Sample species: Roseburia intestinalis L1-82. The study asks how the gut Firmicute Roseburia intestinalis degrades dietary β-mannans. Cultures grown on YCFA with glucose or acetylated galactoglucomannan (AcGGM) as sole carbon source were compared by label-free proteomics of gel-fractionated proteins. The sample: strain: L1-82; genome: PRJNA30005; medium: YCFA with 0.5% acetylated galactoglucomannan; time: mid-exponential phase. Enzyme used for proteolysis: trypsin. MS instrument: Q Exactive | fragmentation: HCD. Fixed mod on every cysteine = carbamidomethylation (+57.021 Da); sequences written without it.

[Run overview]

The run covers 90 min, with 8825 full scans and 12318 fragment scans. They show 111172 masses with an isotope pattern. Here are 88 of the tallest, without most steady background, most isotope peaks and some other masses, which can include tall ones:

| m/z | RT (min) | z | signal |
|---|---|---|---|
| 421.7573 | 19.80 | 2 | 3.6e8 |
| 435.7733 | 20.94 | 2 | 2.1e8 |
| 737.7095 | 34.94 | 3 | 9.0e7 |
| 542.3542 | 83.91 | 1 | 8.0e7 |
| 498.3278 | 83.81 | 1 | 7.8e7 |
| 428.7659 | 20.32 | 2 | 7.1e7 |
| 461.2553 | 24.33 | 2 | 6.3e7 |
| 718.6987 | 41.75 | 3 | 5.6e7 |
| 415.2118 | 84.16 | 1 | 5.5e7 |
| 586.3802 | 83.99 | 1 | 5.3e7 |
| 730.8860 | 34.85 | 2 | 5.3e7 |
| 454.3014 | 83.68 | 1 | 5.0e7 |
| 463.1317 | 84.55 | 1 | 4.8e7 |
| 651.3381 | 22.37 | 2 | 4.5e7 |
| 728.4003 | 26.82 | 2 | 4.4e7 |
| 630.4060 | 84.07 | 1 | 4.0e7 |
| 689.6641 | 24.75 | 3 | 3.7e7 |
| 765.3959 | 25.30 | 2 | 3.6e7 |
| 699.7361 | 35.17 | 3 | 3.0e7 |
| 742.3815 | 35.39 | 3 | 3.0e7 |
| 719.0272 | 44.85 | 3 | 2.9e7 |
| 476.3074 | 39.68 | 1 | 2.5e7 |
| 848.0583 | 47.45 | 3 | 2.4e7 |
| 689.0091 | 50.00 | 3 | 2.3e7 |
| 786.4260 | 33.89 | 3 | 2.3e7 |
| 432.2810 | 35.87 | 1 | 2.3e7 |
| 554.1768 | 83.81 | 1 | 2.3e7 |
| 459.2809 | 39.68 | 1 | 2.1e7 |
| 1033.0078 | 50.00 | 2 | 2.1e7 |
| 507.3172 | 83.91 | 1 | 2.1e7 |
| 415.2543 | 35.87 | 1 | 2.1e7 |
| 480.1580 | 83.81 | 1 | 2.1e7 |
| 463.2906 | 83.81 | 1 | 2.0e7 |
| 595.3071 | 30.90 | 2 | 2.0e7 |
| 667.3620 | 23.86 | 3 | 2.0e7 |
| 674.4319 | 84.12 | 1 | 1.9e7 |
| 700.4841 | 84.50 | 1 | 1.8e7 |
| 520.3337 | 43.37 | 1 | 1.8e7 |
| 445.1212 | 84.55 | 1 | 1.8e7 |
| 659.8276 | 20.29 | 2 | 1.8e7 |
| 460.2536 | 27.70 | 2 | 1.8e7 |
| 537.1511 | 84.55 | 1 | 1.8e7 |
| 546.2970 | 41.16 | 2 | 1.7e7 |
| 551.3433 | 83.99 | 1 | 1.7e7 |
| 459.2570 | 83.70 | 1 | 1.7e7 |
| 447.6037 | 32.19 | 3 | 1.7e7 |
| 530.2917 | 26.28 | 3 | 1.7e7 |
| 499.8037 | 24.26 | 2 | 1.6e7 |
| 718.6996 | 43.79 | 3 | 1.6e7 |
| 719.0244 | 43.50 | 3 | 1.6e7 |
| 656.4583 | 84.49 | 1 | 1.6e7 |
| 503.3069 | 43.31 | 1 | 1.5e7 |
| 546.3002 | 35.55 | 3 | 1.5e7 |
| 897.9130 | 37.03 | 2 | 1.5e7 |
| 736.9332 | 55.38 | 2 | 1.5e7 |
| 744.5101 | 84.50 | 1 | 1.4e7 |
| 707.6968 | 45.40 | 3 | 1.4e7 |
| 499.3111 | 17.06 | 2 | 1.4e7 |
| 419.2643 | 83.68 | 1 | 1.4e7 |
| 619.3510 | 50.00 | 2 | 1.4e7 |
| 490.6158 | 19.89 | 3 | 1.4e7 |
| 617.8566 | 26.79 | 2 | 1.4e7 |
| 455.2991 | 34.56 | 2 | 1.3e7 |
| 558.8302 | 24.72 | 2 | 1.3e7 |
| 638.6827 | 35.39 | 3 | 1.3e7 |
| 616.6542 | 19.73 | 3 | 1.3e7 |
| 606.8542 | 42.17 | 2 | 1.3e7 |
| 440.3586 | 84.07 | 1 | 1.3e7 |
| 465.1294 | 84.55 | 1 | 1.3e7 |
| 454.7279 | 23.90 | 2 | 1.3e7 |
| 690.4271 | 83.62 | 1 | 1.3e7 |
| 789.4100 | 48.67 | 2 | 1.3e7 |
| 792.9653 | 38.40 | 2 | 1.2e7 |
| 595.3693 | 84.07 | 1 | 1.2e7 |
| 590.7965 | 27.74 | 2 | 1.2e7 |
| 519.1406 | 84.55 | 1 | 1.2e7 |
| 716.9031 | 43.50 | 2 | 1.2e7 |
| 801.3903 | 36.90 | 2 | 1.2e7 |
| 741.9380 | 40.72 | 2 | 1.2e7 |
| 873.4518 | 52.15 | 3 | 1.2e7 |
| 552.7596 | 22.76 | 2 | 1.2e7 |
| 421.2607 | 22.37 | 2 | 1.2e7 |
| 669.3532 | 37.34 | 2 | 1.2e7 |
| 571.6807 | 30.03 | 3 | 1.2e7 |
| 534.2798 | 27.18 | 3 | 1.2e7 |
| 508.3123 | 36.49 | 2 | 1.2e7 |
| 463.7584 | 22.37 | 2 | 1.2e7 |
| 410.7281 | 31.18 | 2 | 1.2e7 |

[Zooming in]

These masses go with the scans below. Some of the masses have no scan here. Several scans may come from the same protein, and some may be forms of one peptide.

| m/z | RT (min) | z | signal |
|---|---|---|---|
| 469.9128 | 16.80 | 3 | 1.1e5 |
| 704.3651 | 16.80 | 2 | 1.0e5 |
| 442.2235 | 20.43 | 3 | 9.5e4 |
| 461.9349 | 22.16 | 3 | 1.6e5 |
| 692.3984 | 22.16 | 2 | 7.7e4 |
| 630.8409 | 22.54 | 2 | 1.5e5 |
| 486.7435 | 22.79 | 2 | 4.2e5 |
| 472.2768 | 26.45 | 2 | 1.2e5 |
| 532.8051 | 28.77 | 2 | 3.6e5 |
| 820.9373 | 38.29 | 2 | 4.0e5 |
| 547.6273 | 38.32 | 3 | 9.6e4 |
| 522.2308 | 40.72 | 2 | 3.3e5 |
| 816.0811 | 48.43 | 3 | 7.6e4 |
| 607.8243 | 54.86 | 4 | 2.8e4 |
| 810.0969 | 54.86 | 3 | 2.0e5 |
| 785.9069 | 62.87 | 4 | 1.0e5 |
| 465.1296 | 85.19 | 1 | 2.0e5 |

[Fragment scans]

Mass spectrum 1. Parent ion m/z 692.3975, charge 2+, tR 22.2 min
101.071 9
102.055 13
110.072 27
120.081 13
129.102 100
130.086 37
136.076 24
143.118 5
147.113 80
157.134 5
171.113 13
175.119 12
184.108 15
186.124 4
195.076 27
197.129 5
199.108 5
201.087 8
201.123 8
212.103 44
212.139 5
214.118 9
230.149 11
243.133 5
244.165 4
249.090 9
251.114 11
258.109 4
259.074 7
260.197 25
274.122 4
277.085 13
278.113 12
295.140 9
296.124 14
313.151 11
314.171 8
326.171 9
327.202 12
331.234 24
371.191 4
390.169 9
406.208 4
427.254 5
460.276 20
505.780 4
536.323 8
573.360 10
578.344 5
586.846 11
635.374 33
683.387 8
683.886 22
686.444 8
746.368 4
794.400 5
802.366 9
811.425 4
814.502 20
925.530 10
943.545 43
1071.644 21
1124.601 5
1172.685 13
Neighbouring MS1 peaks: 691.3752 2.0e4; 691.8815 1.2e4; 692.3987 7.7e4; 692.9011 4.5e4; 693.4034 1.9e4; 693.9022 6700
Top candidate: NPTKEQLIEALK, probability 99%
Ions assigned:
101.071 9 imm Q
102.055 13 imm E
110.072 27 ?
120.081 13 ?
129.102 100 y1-H2O
130.086 37 y1-NH3
136.076 24 ?
143.118 5 ?
147.113 80 y1
157.134 5 ?
171.113 13 int(PT-CO)
175.119 12 ?
184.108 15 a2
186.124 4 ?
195.076 27 b2-NH3
197.129 5 ?
199.108 5 int(PT)
201.087 8 int(EA)
201.123 8 ?
212.103 44 b2
212.139 5 int(TK-H2O)
214.118 9 ?
230.149 11 int(TK)
243.133 5 int(IE)
244.165 4 ?
249.090 9 ?
251.114 11 ?
258.109 4 int(EQ)
259.074 7 ?
260.197 25 y2
274.122 4 ?
277.085 13 ?
278.113 12 ?
295.140 9 b3-H2O
296.124 14 b3-NH3
313.151 11 b3
314.171 8 int(IEA)
326.171 9 ?
327.202 12 int(PTK)
331.234 24 y3
371.191 4 int(EQL)
390.169 9 ?
406.208 4 ?
427.254 5 int(LIEA)
460.276 20 y4
505.780 4 ?
536.323 8 y9++
573.360 10 y5
578.344 5 ?
586.846 11 y10++
635.374 33 y11++
683.387 8 parent-H2O++
683.886 22 parent-NH3++
686.444 8 y6
746.368 4 ?
794.400 5 b7-NH3
802.366 9 ?
811.425 4 b7
814.502 20 y7
925.530 10 y8-H2O
943.545 43 y8
1071.644 21 y9
1124.601 5 b10
1172.685 13 y10

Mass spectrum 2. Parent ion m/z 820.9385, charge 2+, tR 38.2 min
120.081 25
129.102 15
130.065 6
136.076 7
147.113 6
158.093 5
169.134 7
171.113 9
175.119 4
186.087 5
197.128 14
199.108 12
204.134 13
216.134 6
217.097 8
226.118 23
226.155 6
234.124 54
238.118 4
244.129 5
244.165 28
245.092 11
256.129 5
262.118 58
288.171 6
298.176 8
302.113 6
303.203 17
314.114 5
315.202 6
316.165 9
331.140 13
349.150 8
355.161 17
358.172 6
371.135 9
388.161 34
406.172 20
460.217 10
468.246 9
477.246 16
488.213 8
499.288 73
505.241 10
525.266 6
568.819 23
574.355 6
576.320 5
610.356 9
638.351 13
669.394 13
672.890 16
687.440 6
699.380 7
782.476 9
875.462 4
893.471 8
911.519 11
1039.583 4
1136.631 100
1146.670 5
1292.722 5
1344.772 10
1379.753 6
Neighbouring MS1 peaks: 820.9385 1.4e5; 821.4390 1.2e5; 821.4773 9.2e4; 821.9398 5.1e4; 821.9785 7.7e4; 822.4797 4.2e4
Top candidate: NFSGVPQELGLPSAPK, probability 99%
Ions assigned:
120.081 25 imm F
129.102 15 y1-H2O
130.065 6 ?
136.076 7 ?
147.113 6 y1
158.093 5 ?
169.134 7 int(VP-CO)
171.113 9 int(LG)
175.119 4 ?
186.087 5 ?
197.128 14 int(VP)
199.108 12 ?
204.134 13 ?
216.134 6 ?
217.097 8 ?
226.118 23 int(PQ)
226.155 6 y2-H2O
234.124 54 a2
238.118 4 int(PSA-H2O)
244.129 5 int(SGV)
244.165 28 y2
245.092 11 b2-NH3
256.129 5 int(PSA)
262.118 58 b2
288.171 6 ?
298.176 8 y3-NH3
302.113 6 ?
303.203 17 ?
314.114 5 ?
315.202 6 y3
316.165 9 ?
331.140 13 b3-H2O
349.150 8 b3
355.161 17 int(PQE)
358.172 6 ?
371.135 9 ?
388.161 34 b4-H2O
406.172 20 b4
460.217 10 ?
468.246 9 int(PQEL)
477.246 16 a5
488.213 8 b5-NH3
499.288 73 y5
505.241 10 b5
525.266 6 int(PQELG)
568.819 23 y11++
574.355 6 ?
576.320 5 ?
610.356 9 ?
638.351 13 y13-NH3++
669.394 13 y7
672.890 16 ?
687.440 6 ?
699.380 7 ?
782.476 9 y8
875.462 4 ?
893.471 8 ?
911.519 11 y9
1039.583 4 y10
1136.631 100 y11
1146.670 5 ?
1292.722 5 y13
1344.772 10 ?
1379.753 6 y14

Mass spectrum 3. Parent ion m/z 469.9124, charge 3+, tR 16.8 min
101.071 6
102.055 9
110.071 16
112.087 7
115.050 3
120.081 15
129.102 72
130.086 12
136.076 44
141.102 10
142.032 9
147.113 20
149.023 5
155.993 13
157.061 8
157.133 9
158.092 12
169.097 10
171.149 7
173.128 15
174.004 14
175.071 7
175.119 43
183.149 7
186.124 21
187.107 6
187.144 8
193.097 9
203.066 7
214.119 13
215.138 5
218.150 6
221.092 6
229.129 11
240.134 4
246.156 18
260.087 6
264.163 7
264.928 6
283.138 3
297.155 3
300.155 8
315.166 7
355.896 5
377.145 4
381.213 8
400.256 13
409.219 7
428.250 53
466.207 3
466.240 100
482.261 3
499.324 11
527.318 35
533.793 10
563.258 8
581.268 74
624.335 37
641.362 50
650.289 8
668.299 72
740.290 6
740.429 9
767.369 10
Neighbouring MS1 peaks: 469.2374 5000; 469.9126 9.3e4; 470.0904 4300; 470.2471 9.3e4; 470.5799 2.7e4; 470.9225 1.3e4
Top candidate: KGEIVNVSDGYAR, probability 99%
Ions assigned:
101.071 6 ?
102.055 9 imm E
110.071 16 ?
112.087 7 imm R-NH3
115.050 3 ?
120.081 15 ?
129.102 72 ?
130.086 12 ?
136.076 44 imm Y
141.102 10 ?
142.032 9 ?
147.113 20 ?
149.023 5 ?
155.993 13 ?
157.061 8 ?
157.133 9 ?
158.092 12 y1-NH3
169.097 10 b2-NH3
171.149 7 ?
173.128 15 ?
174.004 14 ?
175.071 7 int(SD-CO)
175.119 43 y1
183.149 7 ?
186.124 21 b2
187.107 6 int(VS)
187.144 8 ?
193.097 9 int(GY-CO)
203.066 7 int(SD)
214.119 13 int(VN)
215.138 5 ?
218.150 6 ?
221.092 6 int(GY)
229.129 11 y2-NH3
240.134 4 ?
246.156 18 y2
260.087 6 int(SDG)
264.163 7 b5++
264.928 6 ?
283.138 3 ?
297.155 3 b3-H2O
300.155 8 int(GEI)
315.166 7 b3
355.896 5 ?
377.145 4 ?
381.213 8 ?
400.256 13 a4
409.219 7 y3
428.250 53 b4
466.207 3 ?
466.240 100 y4
482.261 3 ?
499.324 11 a5
527.318 35 b5
533.793 10 ?
563.258 8 y5-H2O
581.268 74 y5
624.335 37 b6-NH3
641.362 50 b6
650.289 8 y6-H2O
668.299 72 y6
740.290 6 ?
740.429 9 b7
767.369 10 y7

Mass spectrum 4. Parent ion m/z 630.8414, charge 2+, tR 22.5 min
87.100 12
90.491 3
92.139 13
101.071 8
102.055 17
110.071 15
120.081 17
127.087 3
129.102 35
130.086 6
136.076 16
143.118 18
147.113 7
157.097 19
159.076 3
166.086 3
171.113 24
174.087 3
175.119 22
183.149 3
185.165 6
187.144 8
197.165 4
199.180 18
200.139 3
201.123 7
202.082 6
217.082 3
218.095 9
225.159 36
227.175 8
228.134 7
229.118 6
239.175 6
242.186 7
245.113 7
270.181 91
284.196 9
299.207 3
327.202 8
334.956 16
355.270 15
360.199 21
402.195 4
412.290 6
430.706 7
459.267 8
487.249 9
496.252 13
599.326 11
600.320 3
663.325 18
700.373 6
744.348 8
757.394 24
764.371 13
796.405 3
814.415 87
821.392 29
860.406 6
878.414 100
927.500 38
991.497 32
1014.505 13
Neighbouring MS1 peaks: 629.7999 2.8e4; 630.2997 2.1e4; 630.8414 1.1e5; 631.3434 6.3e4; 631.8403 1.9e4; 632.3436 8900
Top candidate: VGILGGTGM(ox)VGQR, probability 99%
Ions assigned:
87.100 12 ?
90.491 3 ?
92.139 13 ?
101.071 8 imm Q
102.055 17 ?
110.071 15 ?
120.081 17 ?
127.087 3 ?
129.102 35 a2
130.086 6 ?
136.076 16 ?
143.118 18 int(GI-CO)
147.113 7 ?
157.097 19 b2
159.076 3 int(GT)
166.086 3 ?
171.113 24 int(GI)
174.087 3 ?
175.119 22 y1
183.149 3 ?
185.165 6 ?
187.144 8 ?
197.165 4 ?
199.180 18 int(IL-CO)
200.139 3 ?
201.123 7 ?
202.082 6 ?
217.082 3 ?
218.095 9 ?
225.159 36 ?
227.175 8 int(IL)
228.134 7 int(LGG)
229.118 6 ?
239.175 6 ?
242.186 7 a3
245.113 7 ?
270.181 91 b3
284.196 9 int(GIL)
299.207 3 ?
327.202 8 ?
334.956 16 ?
355.270 15 ?
360.199 21 y3
402.195 4 y8-H2O++
412.290 6 ?
430.706 7 y9-H2O++
459.267 8 y4
487.249 9 y10-H2O++
496.252 13 y10++
599.326 11 y6-CH4SO
600.320 3 ?
663.325 18 y6
700.373 6 y7-CH4SO
744.348 8 ?
757.394 24 y8-CH4SO
764.371 13 y7
796.405 3 ?
814.415 87 y9-CH4SO
821.392 29 y8
860.406 6 y9-H2O
878.414 100 y9
927.500 38 y10-CH4SO
991.497 32 y10
1014.505 13 ?

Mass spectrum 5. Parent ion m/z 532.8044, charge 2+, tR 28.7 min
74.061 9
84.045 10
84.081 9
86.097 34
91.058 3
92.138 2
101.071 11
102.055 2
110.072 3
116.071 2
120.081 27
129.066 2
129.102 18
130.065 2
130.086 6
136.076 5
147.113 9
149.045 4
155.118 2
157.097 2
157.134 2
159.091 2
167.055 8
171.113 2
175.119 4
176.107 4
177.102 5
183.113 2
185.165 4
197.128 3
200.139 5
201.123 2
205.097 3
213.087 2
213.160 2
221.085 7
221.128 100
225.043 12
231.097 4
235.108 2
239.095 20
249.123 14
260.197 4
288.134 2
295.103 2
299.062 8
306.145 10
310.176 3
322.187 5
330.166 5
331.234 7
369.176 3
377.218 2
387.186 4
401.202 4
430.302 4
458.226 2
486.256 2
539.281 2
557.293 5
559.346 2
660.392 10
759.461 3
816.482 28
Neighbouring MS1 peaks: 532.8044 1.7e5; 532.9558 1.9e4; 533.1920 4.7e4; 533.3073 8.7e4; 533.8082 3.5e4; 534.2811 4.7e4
Top candidate: TFGVTEVAIK, probability 99%
Ions assigned:
74.061 9 a1
84.045 10 imm E-H2O
84.081 9 imm K-NH3
86.097 34 imm L/I
91.058 3 ?
92.138 2 ?
101.071 11 ?
102.055 2 imm E
110.072 3 ?
116.071 2 ?
120.081 27 imm F
129.066 2 ?
129.102 18 y1-H2O
130.065 2 ?
130.086 6 y1-NH3
136.076 5 ?
147.113 9 y1
149.045 4 ?
155.118 2 ?
157.097 2 int(GV)
157.134 2 ?
159.091 2 ?
167.055 8 ?
171.113 2 int(VA)
175.119 4 ?
176.107 4 ?
177.102 5 int(FG-CO)
183.113 2 int(VT-H2O)
185.165 4 ?
197.128 3 ?
200.139 5 ?
201.123 2 int(VT)
205.097 3 int(FG)
213.087 2 int(TE-H2O)
213.160 2 ?
221.085 7 ?
221.128 100 a2
225.043 12 ?
231.097 4 int(TE)
235.108 2 ?
239.095 20 ?
249.123 14 b2
260.197 4 y2
288.134 2 b3-H2O
295.103 2 ?
299.062 8 ?
306.145 10 b3
310.176 3 ?
322.187 5 y6-NH3++
330.166 5 int(VTE)
331.234 7 y3
369.176 3 ?
377.218 2 ?
387.186 4 int(GVTE)
401.202 4 int(TEVA)
430.302 4 y4
458.226 2 ?
486.256 2 ?
539.281 2 ?
557.293 5 ?
559.346 2 y5
660.392 10 y6
759.461 3 y7
816.482 28 y8

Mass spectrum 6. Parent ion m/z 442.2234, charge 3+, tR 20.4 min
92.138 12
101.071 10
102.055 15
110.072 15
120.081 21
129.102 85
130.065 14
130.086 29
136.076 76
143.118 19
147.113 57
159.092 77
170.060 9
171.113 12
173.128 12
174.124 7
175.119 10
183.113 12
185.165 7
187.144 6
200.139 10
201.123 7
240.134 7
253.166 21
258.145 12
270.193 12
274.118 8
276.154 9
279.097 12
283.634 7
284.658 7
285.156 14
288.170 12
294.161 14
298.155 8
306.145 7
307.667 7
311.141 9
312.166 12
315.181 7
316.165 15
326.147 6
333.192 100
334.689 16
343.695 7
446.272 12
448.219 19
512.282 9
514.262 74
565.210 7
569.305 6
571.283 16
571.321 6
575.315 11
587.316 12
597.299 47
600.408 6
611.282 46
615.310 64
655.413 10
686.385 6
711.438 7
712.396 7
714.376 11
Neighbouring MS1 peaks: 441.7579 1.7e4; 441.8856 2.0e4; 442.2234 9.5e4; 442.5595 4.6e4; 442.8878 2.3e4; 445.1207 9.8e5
Top candidate: LREDTVYDWK, probability 99%
Ions assigned:
92.138 12 ?
101.071 10 ?
102.055 15 imm E
110.072 15 ?
120.081 21 ?
129.102 85 y1-H2O
130.065 14 ?
130.086 29 y1-NH3
136.076 76 imm Y
143.118 19 ?
147.113 57 y1
159.092 77 imm W
170.060 9 ?
171.113 12 ?
173.128 12 int(TV-CO)
174.124 7 ?
175.119 10 ?
183.113 12 int(TV-H2O)
185.165 7 ?
187.144 6 ?
200.139 10 ?
201.123 7 int(TV)
240.134 7 ?
253.166 21 b2-NH3
258.145 12 ?
270.193 12 b2
274.118 8 ?
276.154 9 ?
279.097 12 int(YD)
283.634 7 ?
284.658 7 ?
285.156 14 ?
288.170 12 ?
294.161 14 ?
298.155 8 ?
306.145 7 y4++
307.667 7 ?
311.141 9 ?
312.166 12 ?
315.181 7 y2-H2O
316.165 15 y2-NH3
326.147 6 ?
333.192 100 y2
334.689 16 ?
343.695 7 ?
446.272 12 ?
448.219 19 y3
512.282 9 ?
514.262 74 b4
565.210 7 ?
569.305 6 ?
571.283 16 ?
571.321 6 ?
575.315 11 ?
587.316 12 a5
597.299 47 b5-H2O
600.408 6 ?
611.282 46 y4
615.310 64 b5
655.413 10 ?
686.385 6 a6
711.438 7 ?
712.396 7 ?
714.376 11 b6

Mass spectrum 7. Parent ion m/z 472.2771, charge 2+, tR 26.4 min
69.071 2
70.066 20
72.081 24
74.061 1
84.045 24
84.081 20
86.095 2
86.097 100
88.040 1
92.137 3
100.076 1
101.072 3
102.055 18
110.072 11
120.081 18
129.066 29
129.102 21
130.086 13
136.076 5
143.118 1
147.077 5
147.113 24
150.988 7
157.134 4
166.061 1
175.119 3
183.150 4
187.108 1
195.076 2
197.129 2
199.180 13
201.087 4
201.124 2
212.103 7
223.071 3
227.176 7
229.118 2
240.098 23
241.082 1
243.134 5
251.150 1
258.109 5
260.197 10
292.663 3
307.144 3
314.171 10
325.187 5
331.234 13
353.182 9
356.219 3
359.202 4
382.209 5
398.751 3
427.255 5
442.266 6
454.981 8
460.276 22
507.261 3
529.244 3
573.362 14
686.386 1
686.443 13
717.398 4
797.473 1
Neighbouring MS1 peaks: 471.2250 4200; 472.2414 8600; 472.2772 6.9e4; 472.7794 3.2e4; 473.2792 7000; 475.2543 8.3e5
Compared with scan 1, this peptide measures about 440.24 Da lighter. Shared peaks include scan 1's y1, y2, y3, y4, y5 and y6.
Top candidate: EQLIEALK, probability 99%
Ions assigned:
69.071 2 ?
70.066 20 ?
72.081 24 ?
74.061 1 ?
84.045 24 imm E-H2O
84.081 20 imm K-NH3
86.095 2 ?
86.097 100 imm L/I
88.040 1 ?
92.137 3 ?
100.076 1 ?
101.072 3 imm Q
102.055 18 a1
110.072 11 ?
120.081 18 ?
129.066 29 ?
129.102 21 y1-H2O
130.086 13 y1-NH3
136.076 5 ?
143.118 1 ?
147.077 5 ?
147.113 24 y1
150.988 7 ?
157.134 4 ?
166.061 1 ?
175.119 3 ?
183.150 4 ?
187.108 1 ?
195.076 2 ?
197.129 2 ?
199.180 13 int(LI-CO)
201.087 4 int(EA)
201.124 2 ?
212.103 7 ?
223.071 3 ?
227.176 7 int(LI)
229.118 2 ?
240.098 23 b2-H2O
241.082 1 b2-NH3
243.134 5 int(IE)
251.150 1 ?
258.109 5 b2
260.197 10 y2
292.663 3 ?
307.144 3 ?
314.171 10 int(IEA)
325.187 5 ?
331.234 13 y3
353.182 9 b3-H2O
356.219 3 int(LIE)
359.202 4 ?
382.209 5 ?
398.751 3 y7-H2O++
427.255 5 int(LIEA)
442.266 6 y4-H2O
454.981 8 ?
460.276 22 y4
507.261 3 ?
529.244 3 ?
573.362 14 y5
686.386 1 ?
686.443 13 y6
717.398 4 ?
797.473 1 y7-NH3

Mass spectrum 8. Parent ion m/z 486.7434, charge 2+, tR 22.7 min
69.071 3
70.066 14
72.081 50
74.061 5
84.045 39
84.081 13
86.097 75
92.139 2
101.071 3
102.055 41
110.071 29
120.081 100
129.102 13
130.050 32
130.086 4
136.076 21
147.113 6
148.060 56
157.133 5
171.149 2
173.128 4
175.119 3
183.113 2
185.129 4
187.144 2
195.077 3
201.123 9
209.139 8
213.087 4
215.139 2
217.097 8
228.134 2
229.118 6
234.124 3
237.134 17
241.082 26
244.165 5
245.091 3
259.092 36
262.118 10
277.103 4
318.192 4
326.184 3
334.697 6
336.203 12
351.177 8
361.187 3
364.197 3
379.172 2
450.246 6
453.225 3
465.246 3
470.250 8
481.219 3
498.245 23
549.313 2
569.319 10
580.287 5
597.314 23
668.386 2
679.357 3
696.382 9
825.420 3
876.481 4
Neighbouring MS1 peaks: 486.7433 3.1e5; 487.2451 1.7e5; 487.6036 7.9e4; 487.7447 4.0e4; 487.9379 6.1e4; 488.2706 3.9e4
Top candidate: FNVHVVEE, probability 99%
Ions assigned:
69.071 3 ?
70.066 14 ?
72.081 50 imm V
74.061 5 ?
84.045 39 imm E-H2O
84.081 13 ?
86.097 75 ?
92.139 2 ?
101.071 3 ?
102.055 41 imm E
110.071 29 imm H
120.081 100 imm F
129.102 13 ?
130.050 32 y1-H2O
130.086 4 ?
136.076 21 ?
147.113 6 ?
148.060 56 y1
157.133 5 ?
171.149 2 ?
173.128 4 ?
175.119 3 ?
183.113 2 ?
185.129 4 ?
187.144 2 ?
195.077 3 ?
201.123 9 int(VE-CO)
209.139 8 int(VH-CO)
213.087 4 ?
215.139 2 ?
217.097 8 ?
228.134 2 ?
229.118 6 int(VE)
234.124 3 a2
237.134 17 int(VH)
241.082 26 ?
244.165 5 ?
245.091 3 b2-NH3
259.092 36 y2-H2O
262.118 10 b2
277.103 4 y2
318.192 4 ?
326.184 3 ?
334.697 6 ?
336.203 12 int(VHV)
351.177 8 int(NVH)
361.187 3 b3
364.197 3 ?
379.172 2 ?
450.246 6 int(NVHV)
453.225 3 ?
465.246 3 int(HVVE)
470.250 8 a4
481.219 3 b4-NH3
498.245 23 b4
549.313 2 ?
569.319 10 a5
580.287 5 b5-NH3
597.314 23 b5
668.386 2 a6
679.357 3 b6-NH3
696.382 9 b6
825.420 3 b7
876.481 4 ?

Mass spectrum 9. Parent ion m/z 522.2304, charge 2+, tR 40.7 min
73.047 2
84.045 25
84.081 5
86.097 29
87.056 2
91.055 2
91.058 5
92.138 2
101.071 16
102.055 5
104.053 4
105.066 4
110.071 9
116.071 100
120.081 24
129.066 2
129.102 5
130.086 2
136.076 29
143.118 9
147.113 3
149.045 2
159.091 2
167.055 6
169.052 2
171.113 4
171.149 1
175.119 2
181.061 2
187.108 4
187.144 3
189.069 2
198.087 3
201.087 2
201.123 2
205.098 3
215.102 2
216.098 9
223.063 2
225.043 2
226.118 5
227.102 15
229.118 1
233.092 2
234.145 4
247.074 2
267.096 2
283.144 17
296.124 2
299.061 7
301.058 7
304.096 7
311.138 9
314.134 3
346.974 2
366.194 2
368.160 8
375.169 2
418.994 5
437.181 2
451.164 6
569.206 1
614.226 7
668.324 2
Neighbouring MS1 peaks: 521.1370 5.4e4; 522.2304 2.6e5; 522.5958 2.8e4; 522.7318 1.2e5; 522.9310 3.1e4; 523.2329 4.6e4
Top candidate: YFGMDVSQP, probability 90%
Ions assigned:
73.047 2 ?
84.045 25 imm Q-NH3
84.081 5 ?
86.097 29 ?
87.056 2 ?
91.055 2 ?
91.058 5 ?
92.138 2 ?
101.071 16 imm Q
102.055 5 ?
104.053 4 imm M
105.066 4 ?
110.071 9 ?
116.071 100 y1
120.081 24 imm F
129.066 2 ?
129.102 5 ?
130.086 2 ?
136.076 29 imm Y
143.118 9 ?
147.113 3 ?
149.045 2 ?
159.091 2 ?
167.055 6 ?
169.052 2 ?
171.113 4 ?
171.149 1 ?
175.119 2 ?
181.061 2 ?
187.108 4 int(VS)
187.144 3 ?
189.069 2 int(GM)
198.087 3 int(SQ-H2O)
201.087 2 ?
201.123 2 ?
205.098 3 int(FG)
215.102 2 int(DV)
216.098 9 int(SQ)
223.063 2 ?
225.043 2 ?
226.118 5 y2-H2O
227.102 15 y2-NH3
229.118 1 ?
233.092 2 ?
234.145 4 ?
247.074 2 int(MD)
267.096 2 ?
283.144 17 a2
296.124 2 ?
299.061 7 ?
301.058 7 ?
304.096 7 int(GMD)
311.138 9 b2
314.134 3 y3-NH3
346.974 2 ?
366.194 2 ?
368.160 8 b3
375.169 2 ?
418.994 5 ?
437.181 2 ?
451.164 6 int(FGMD)
569.206 1 ?
614.226 7 b5
668.324 2 ?

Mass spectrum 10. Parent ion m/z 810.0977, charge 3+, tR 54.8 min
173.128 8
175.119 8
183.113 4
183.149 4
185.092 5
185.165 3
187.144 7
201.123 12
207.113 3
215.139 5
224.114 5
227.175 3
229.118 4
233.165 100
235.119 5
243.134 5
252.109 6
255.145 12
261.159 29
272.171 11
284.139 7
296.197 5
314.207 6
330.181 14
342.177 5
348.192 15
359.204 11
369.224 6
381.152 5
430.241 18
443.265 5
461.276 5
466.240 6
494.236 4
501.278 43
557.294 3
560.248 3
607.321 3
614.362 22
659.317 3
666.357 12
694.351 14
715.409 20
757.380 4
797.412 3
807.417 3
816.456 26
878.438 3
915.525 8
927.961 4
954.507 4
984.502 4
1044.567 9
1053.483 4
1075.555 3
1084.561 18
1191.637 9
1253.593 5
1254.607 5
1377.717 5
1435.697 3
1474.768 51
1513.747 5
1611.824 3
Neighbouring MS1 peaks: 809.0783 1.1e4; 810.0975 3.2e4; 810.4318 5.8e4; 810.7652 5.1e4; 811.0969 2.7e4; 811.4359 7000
Top candidate: FISLLENHPWFEVTTIAASPR, probability 99%
Ions assigned:
173.128 8 int(IS-CO)
175.119 8 y1
183.113 4 int(IS-H2O)
183.149 4 ?
185.092 5 int(SP)
185.165 3 ?
187.144 7 int(TI-CO)
201.123 12 int(IS)
207.113 3 y4-NH3++
215.139 5 int(TI)
224.114 5 int(NH-CO)
227.175 3 int(LL)
229.118 4 int(EV)
233.165 100 a2
235.119 5 int(HP)
243.134 5 int(LE)
252.109 6 int(NH)
255.145 12 y2-NH3
261.159 29 b2
272.171 11 y2
284.139 7 int(PW)
296.197 5 int(ISL-H2O)
314.207 6 int(ISL)
330.181 14 b3-H2O
342.177 5 y3-NH3
348.192 15 b3
359.204 11 y3
369.224 6 ?
381.152 5 int(ENH)
430.241 18 y4
443.265 5 b4-H2O
461.276 5 b4
466.240 6 ?
494.236 4 int(LENH)
501.278 43 y5
557.294 3 ?
560.248 3 int(PWFE)
607.321 3 ?
614.362 22 y6
659.317 3 int(PWFEV)
666.357 12 ?
694.351 14 ?
715.409 20 y7
757.380 4 b12++
797.412 3 y14-H2O++
807.417 3 ?
816.456 26 y8
878.438 3 ?
915.525 8 y9
927.961 4 y16++
954.507 4 b8
984.502 4 y17++
1044.567 9 y10
1053.483 4 ?
1075.555 3 y19-H2O++
1084.561 18 y19++
1191.637 9 y11
1253.593 5 ?
1254.607 5 ?
1377.717 5 y12
1435.697 3 ?
1474.768 51 y13
1513.747 5 b12
1611.824 3 y14

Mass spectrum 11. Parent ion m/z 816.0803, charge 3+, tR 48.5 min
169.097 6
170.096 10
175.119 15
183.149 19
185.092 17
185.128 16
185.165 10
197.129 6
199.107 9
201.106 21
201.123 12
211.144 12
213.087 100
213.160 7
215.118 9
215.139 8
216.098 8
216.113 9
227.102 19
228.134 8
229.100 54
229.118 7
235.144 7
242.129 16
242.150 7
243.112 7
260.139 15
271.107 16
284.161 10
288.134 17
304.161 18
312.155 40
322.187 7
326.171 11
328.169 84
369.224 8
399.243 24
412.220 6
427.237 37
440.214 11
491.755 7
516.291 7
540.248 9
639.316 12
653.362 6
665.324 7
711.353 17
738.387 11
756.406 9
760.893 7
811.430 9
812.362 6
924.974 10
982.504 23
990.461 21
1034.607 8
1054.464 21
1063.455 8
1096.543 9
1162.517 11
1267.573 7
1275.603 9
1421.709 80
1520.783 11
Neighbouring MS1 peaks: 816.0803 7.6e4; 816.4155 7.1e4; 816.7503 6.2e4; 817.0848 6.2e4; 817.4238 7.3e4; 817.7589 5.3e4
Top candidate: WTPDVPMVVPEVNPEHMEVIK, probability 90%
Ions assigned:
169.097 6 ?
170.096 10 ?
175.119 15 ?
183.149 19 ?
185.092 17 ?
185.128 16 ?
185.165 10 ?
197.129 6 ?
199.107 9 ?
201.106 21 ?
201.123 12 ?
211.144 12 ?
213.087 100 ?
213.160 7 ?
215.118 9 ?
215.139 8 ?
216.098 8 ?
216.113 9 ?
227.102 19 ?
228.134 8 ?
229.100 54 ?
229.118 7 ?
235.144 7 ?
242.129 16 ?
242.150 7 ?
243.112 7 ?
260.139 15 a2
271.107 16 ?
284.161 10 ?
288.134 17 b2
304.161 18 ?
312.155 40 ?
322.187 7 ?
326.171 11 ?
328.169 84 ?
369.224 8 ?
399.243 24 ?
412.220 6 ?
427.237 37 ?
440.214 11 ?
491.755 7 y8++
516.291 7 ?
540.248 9 ?
639.316 12 ?
653.362 6 ?
665.324 7 ?
711.353 17 y12++
738.387 11 ?
756.406 9 y6
760.893 7 y13++
811.430 9 ?
812.362 6 ?
924.974 10 ?
982.504 23 y8
990.461 21 ?
1034.607 8 ?
1054.464 21 ?
1063.455 8 ?
1096.543 9 y9
1162.517 11 ?
1267.573 7 ?
1275.603 9 ?
1421.709 80 y12
1520.783 11 y13

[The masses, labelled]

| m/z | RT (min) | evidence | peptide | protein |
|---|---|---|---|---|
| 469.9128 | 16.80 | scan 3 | KGEIVNVSDGYAR | rplI |
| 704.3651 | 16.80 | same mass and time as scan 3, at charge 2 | KGEIVNVSDGYAR | rplI |
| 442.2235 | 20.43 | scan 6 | LREDTVYDWK | asd |
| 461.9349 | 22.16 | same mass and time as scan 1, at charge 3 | NPTKEQLIEALK | asd |
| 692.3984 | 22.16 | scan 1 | NPTKEQLIEALK | asd |
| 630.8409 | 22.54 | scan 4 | VGILGGTGM(ox)VGQR | asd |
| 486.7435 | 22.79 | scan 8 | FNVHVVEE | rplI |
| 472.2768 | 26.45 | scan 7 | EQLIEALK | asd |
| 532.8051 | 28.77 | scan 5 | TFGVTEVAIK | rplI |
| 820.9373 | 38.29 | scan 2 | NFSGVPQELGLPSAPK | asd |
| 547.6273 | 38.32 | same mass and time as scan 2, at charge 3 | NFSGVPQELGLPSAPK | asd |
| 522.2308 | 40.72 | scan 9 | YFGMDVSQP | ABC transporter, substrate-binding protein, family 3 (C7GCP2) |
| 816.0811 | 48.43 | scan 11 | WTPDVPMVVPEVNPEHMEVIK | asd |
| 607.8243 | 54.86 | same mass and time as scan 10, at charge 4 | FISLLENHPWFEVTTIAASPR | asd |
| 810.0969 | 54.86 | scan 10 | FISLLENHPWFEVTTIAASPR | asd |
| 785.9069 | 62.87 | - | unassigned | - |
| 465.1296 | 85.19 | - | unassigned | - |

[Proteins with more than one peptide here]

- Scans 1, 2, 4, 6, 7, 10 and 11: 7 peptides of Aspartate-semialdehyde dehydrogenase (asd, C7GFF4). These scans cover residues 7-40, 119-139, 264-291 and 322-331 of its 363 residues.
- Scans 3, 5 and 8: 3 peptides of Large ribosomal subunit protein bL9 (rplI, C7G9C8). These scans cover residues 15-27, 123-132 and 141-148 of its 148 residues.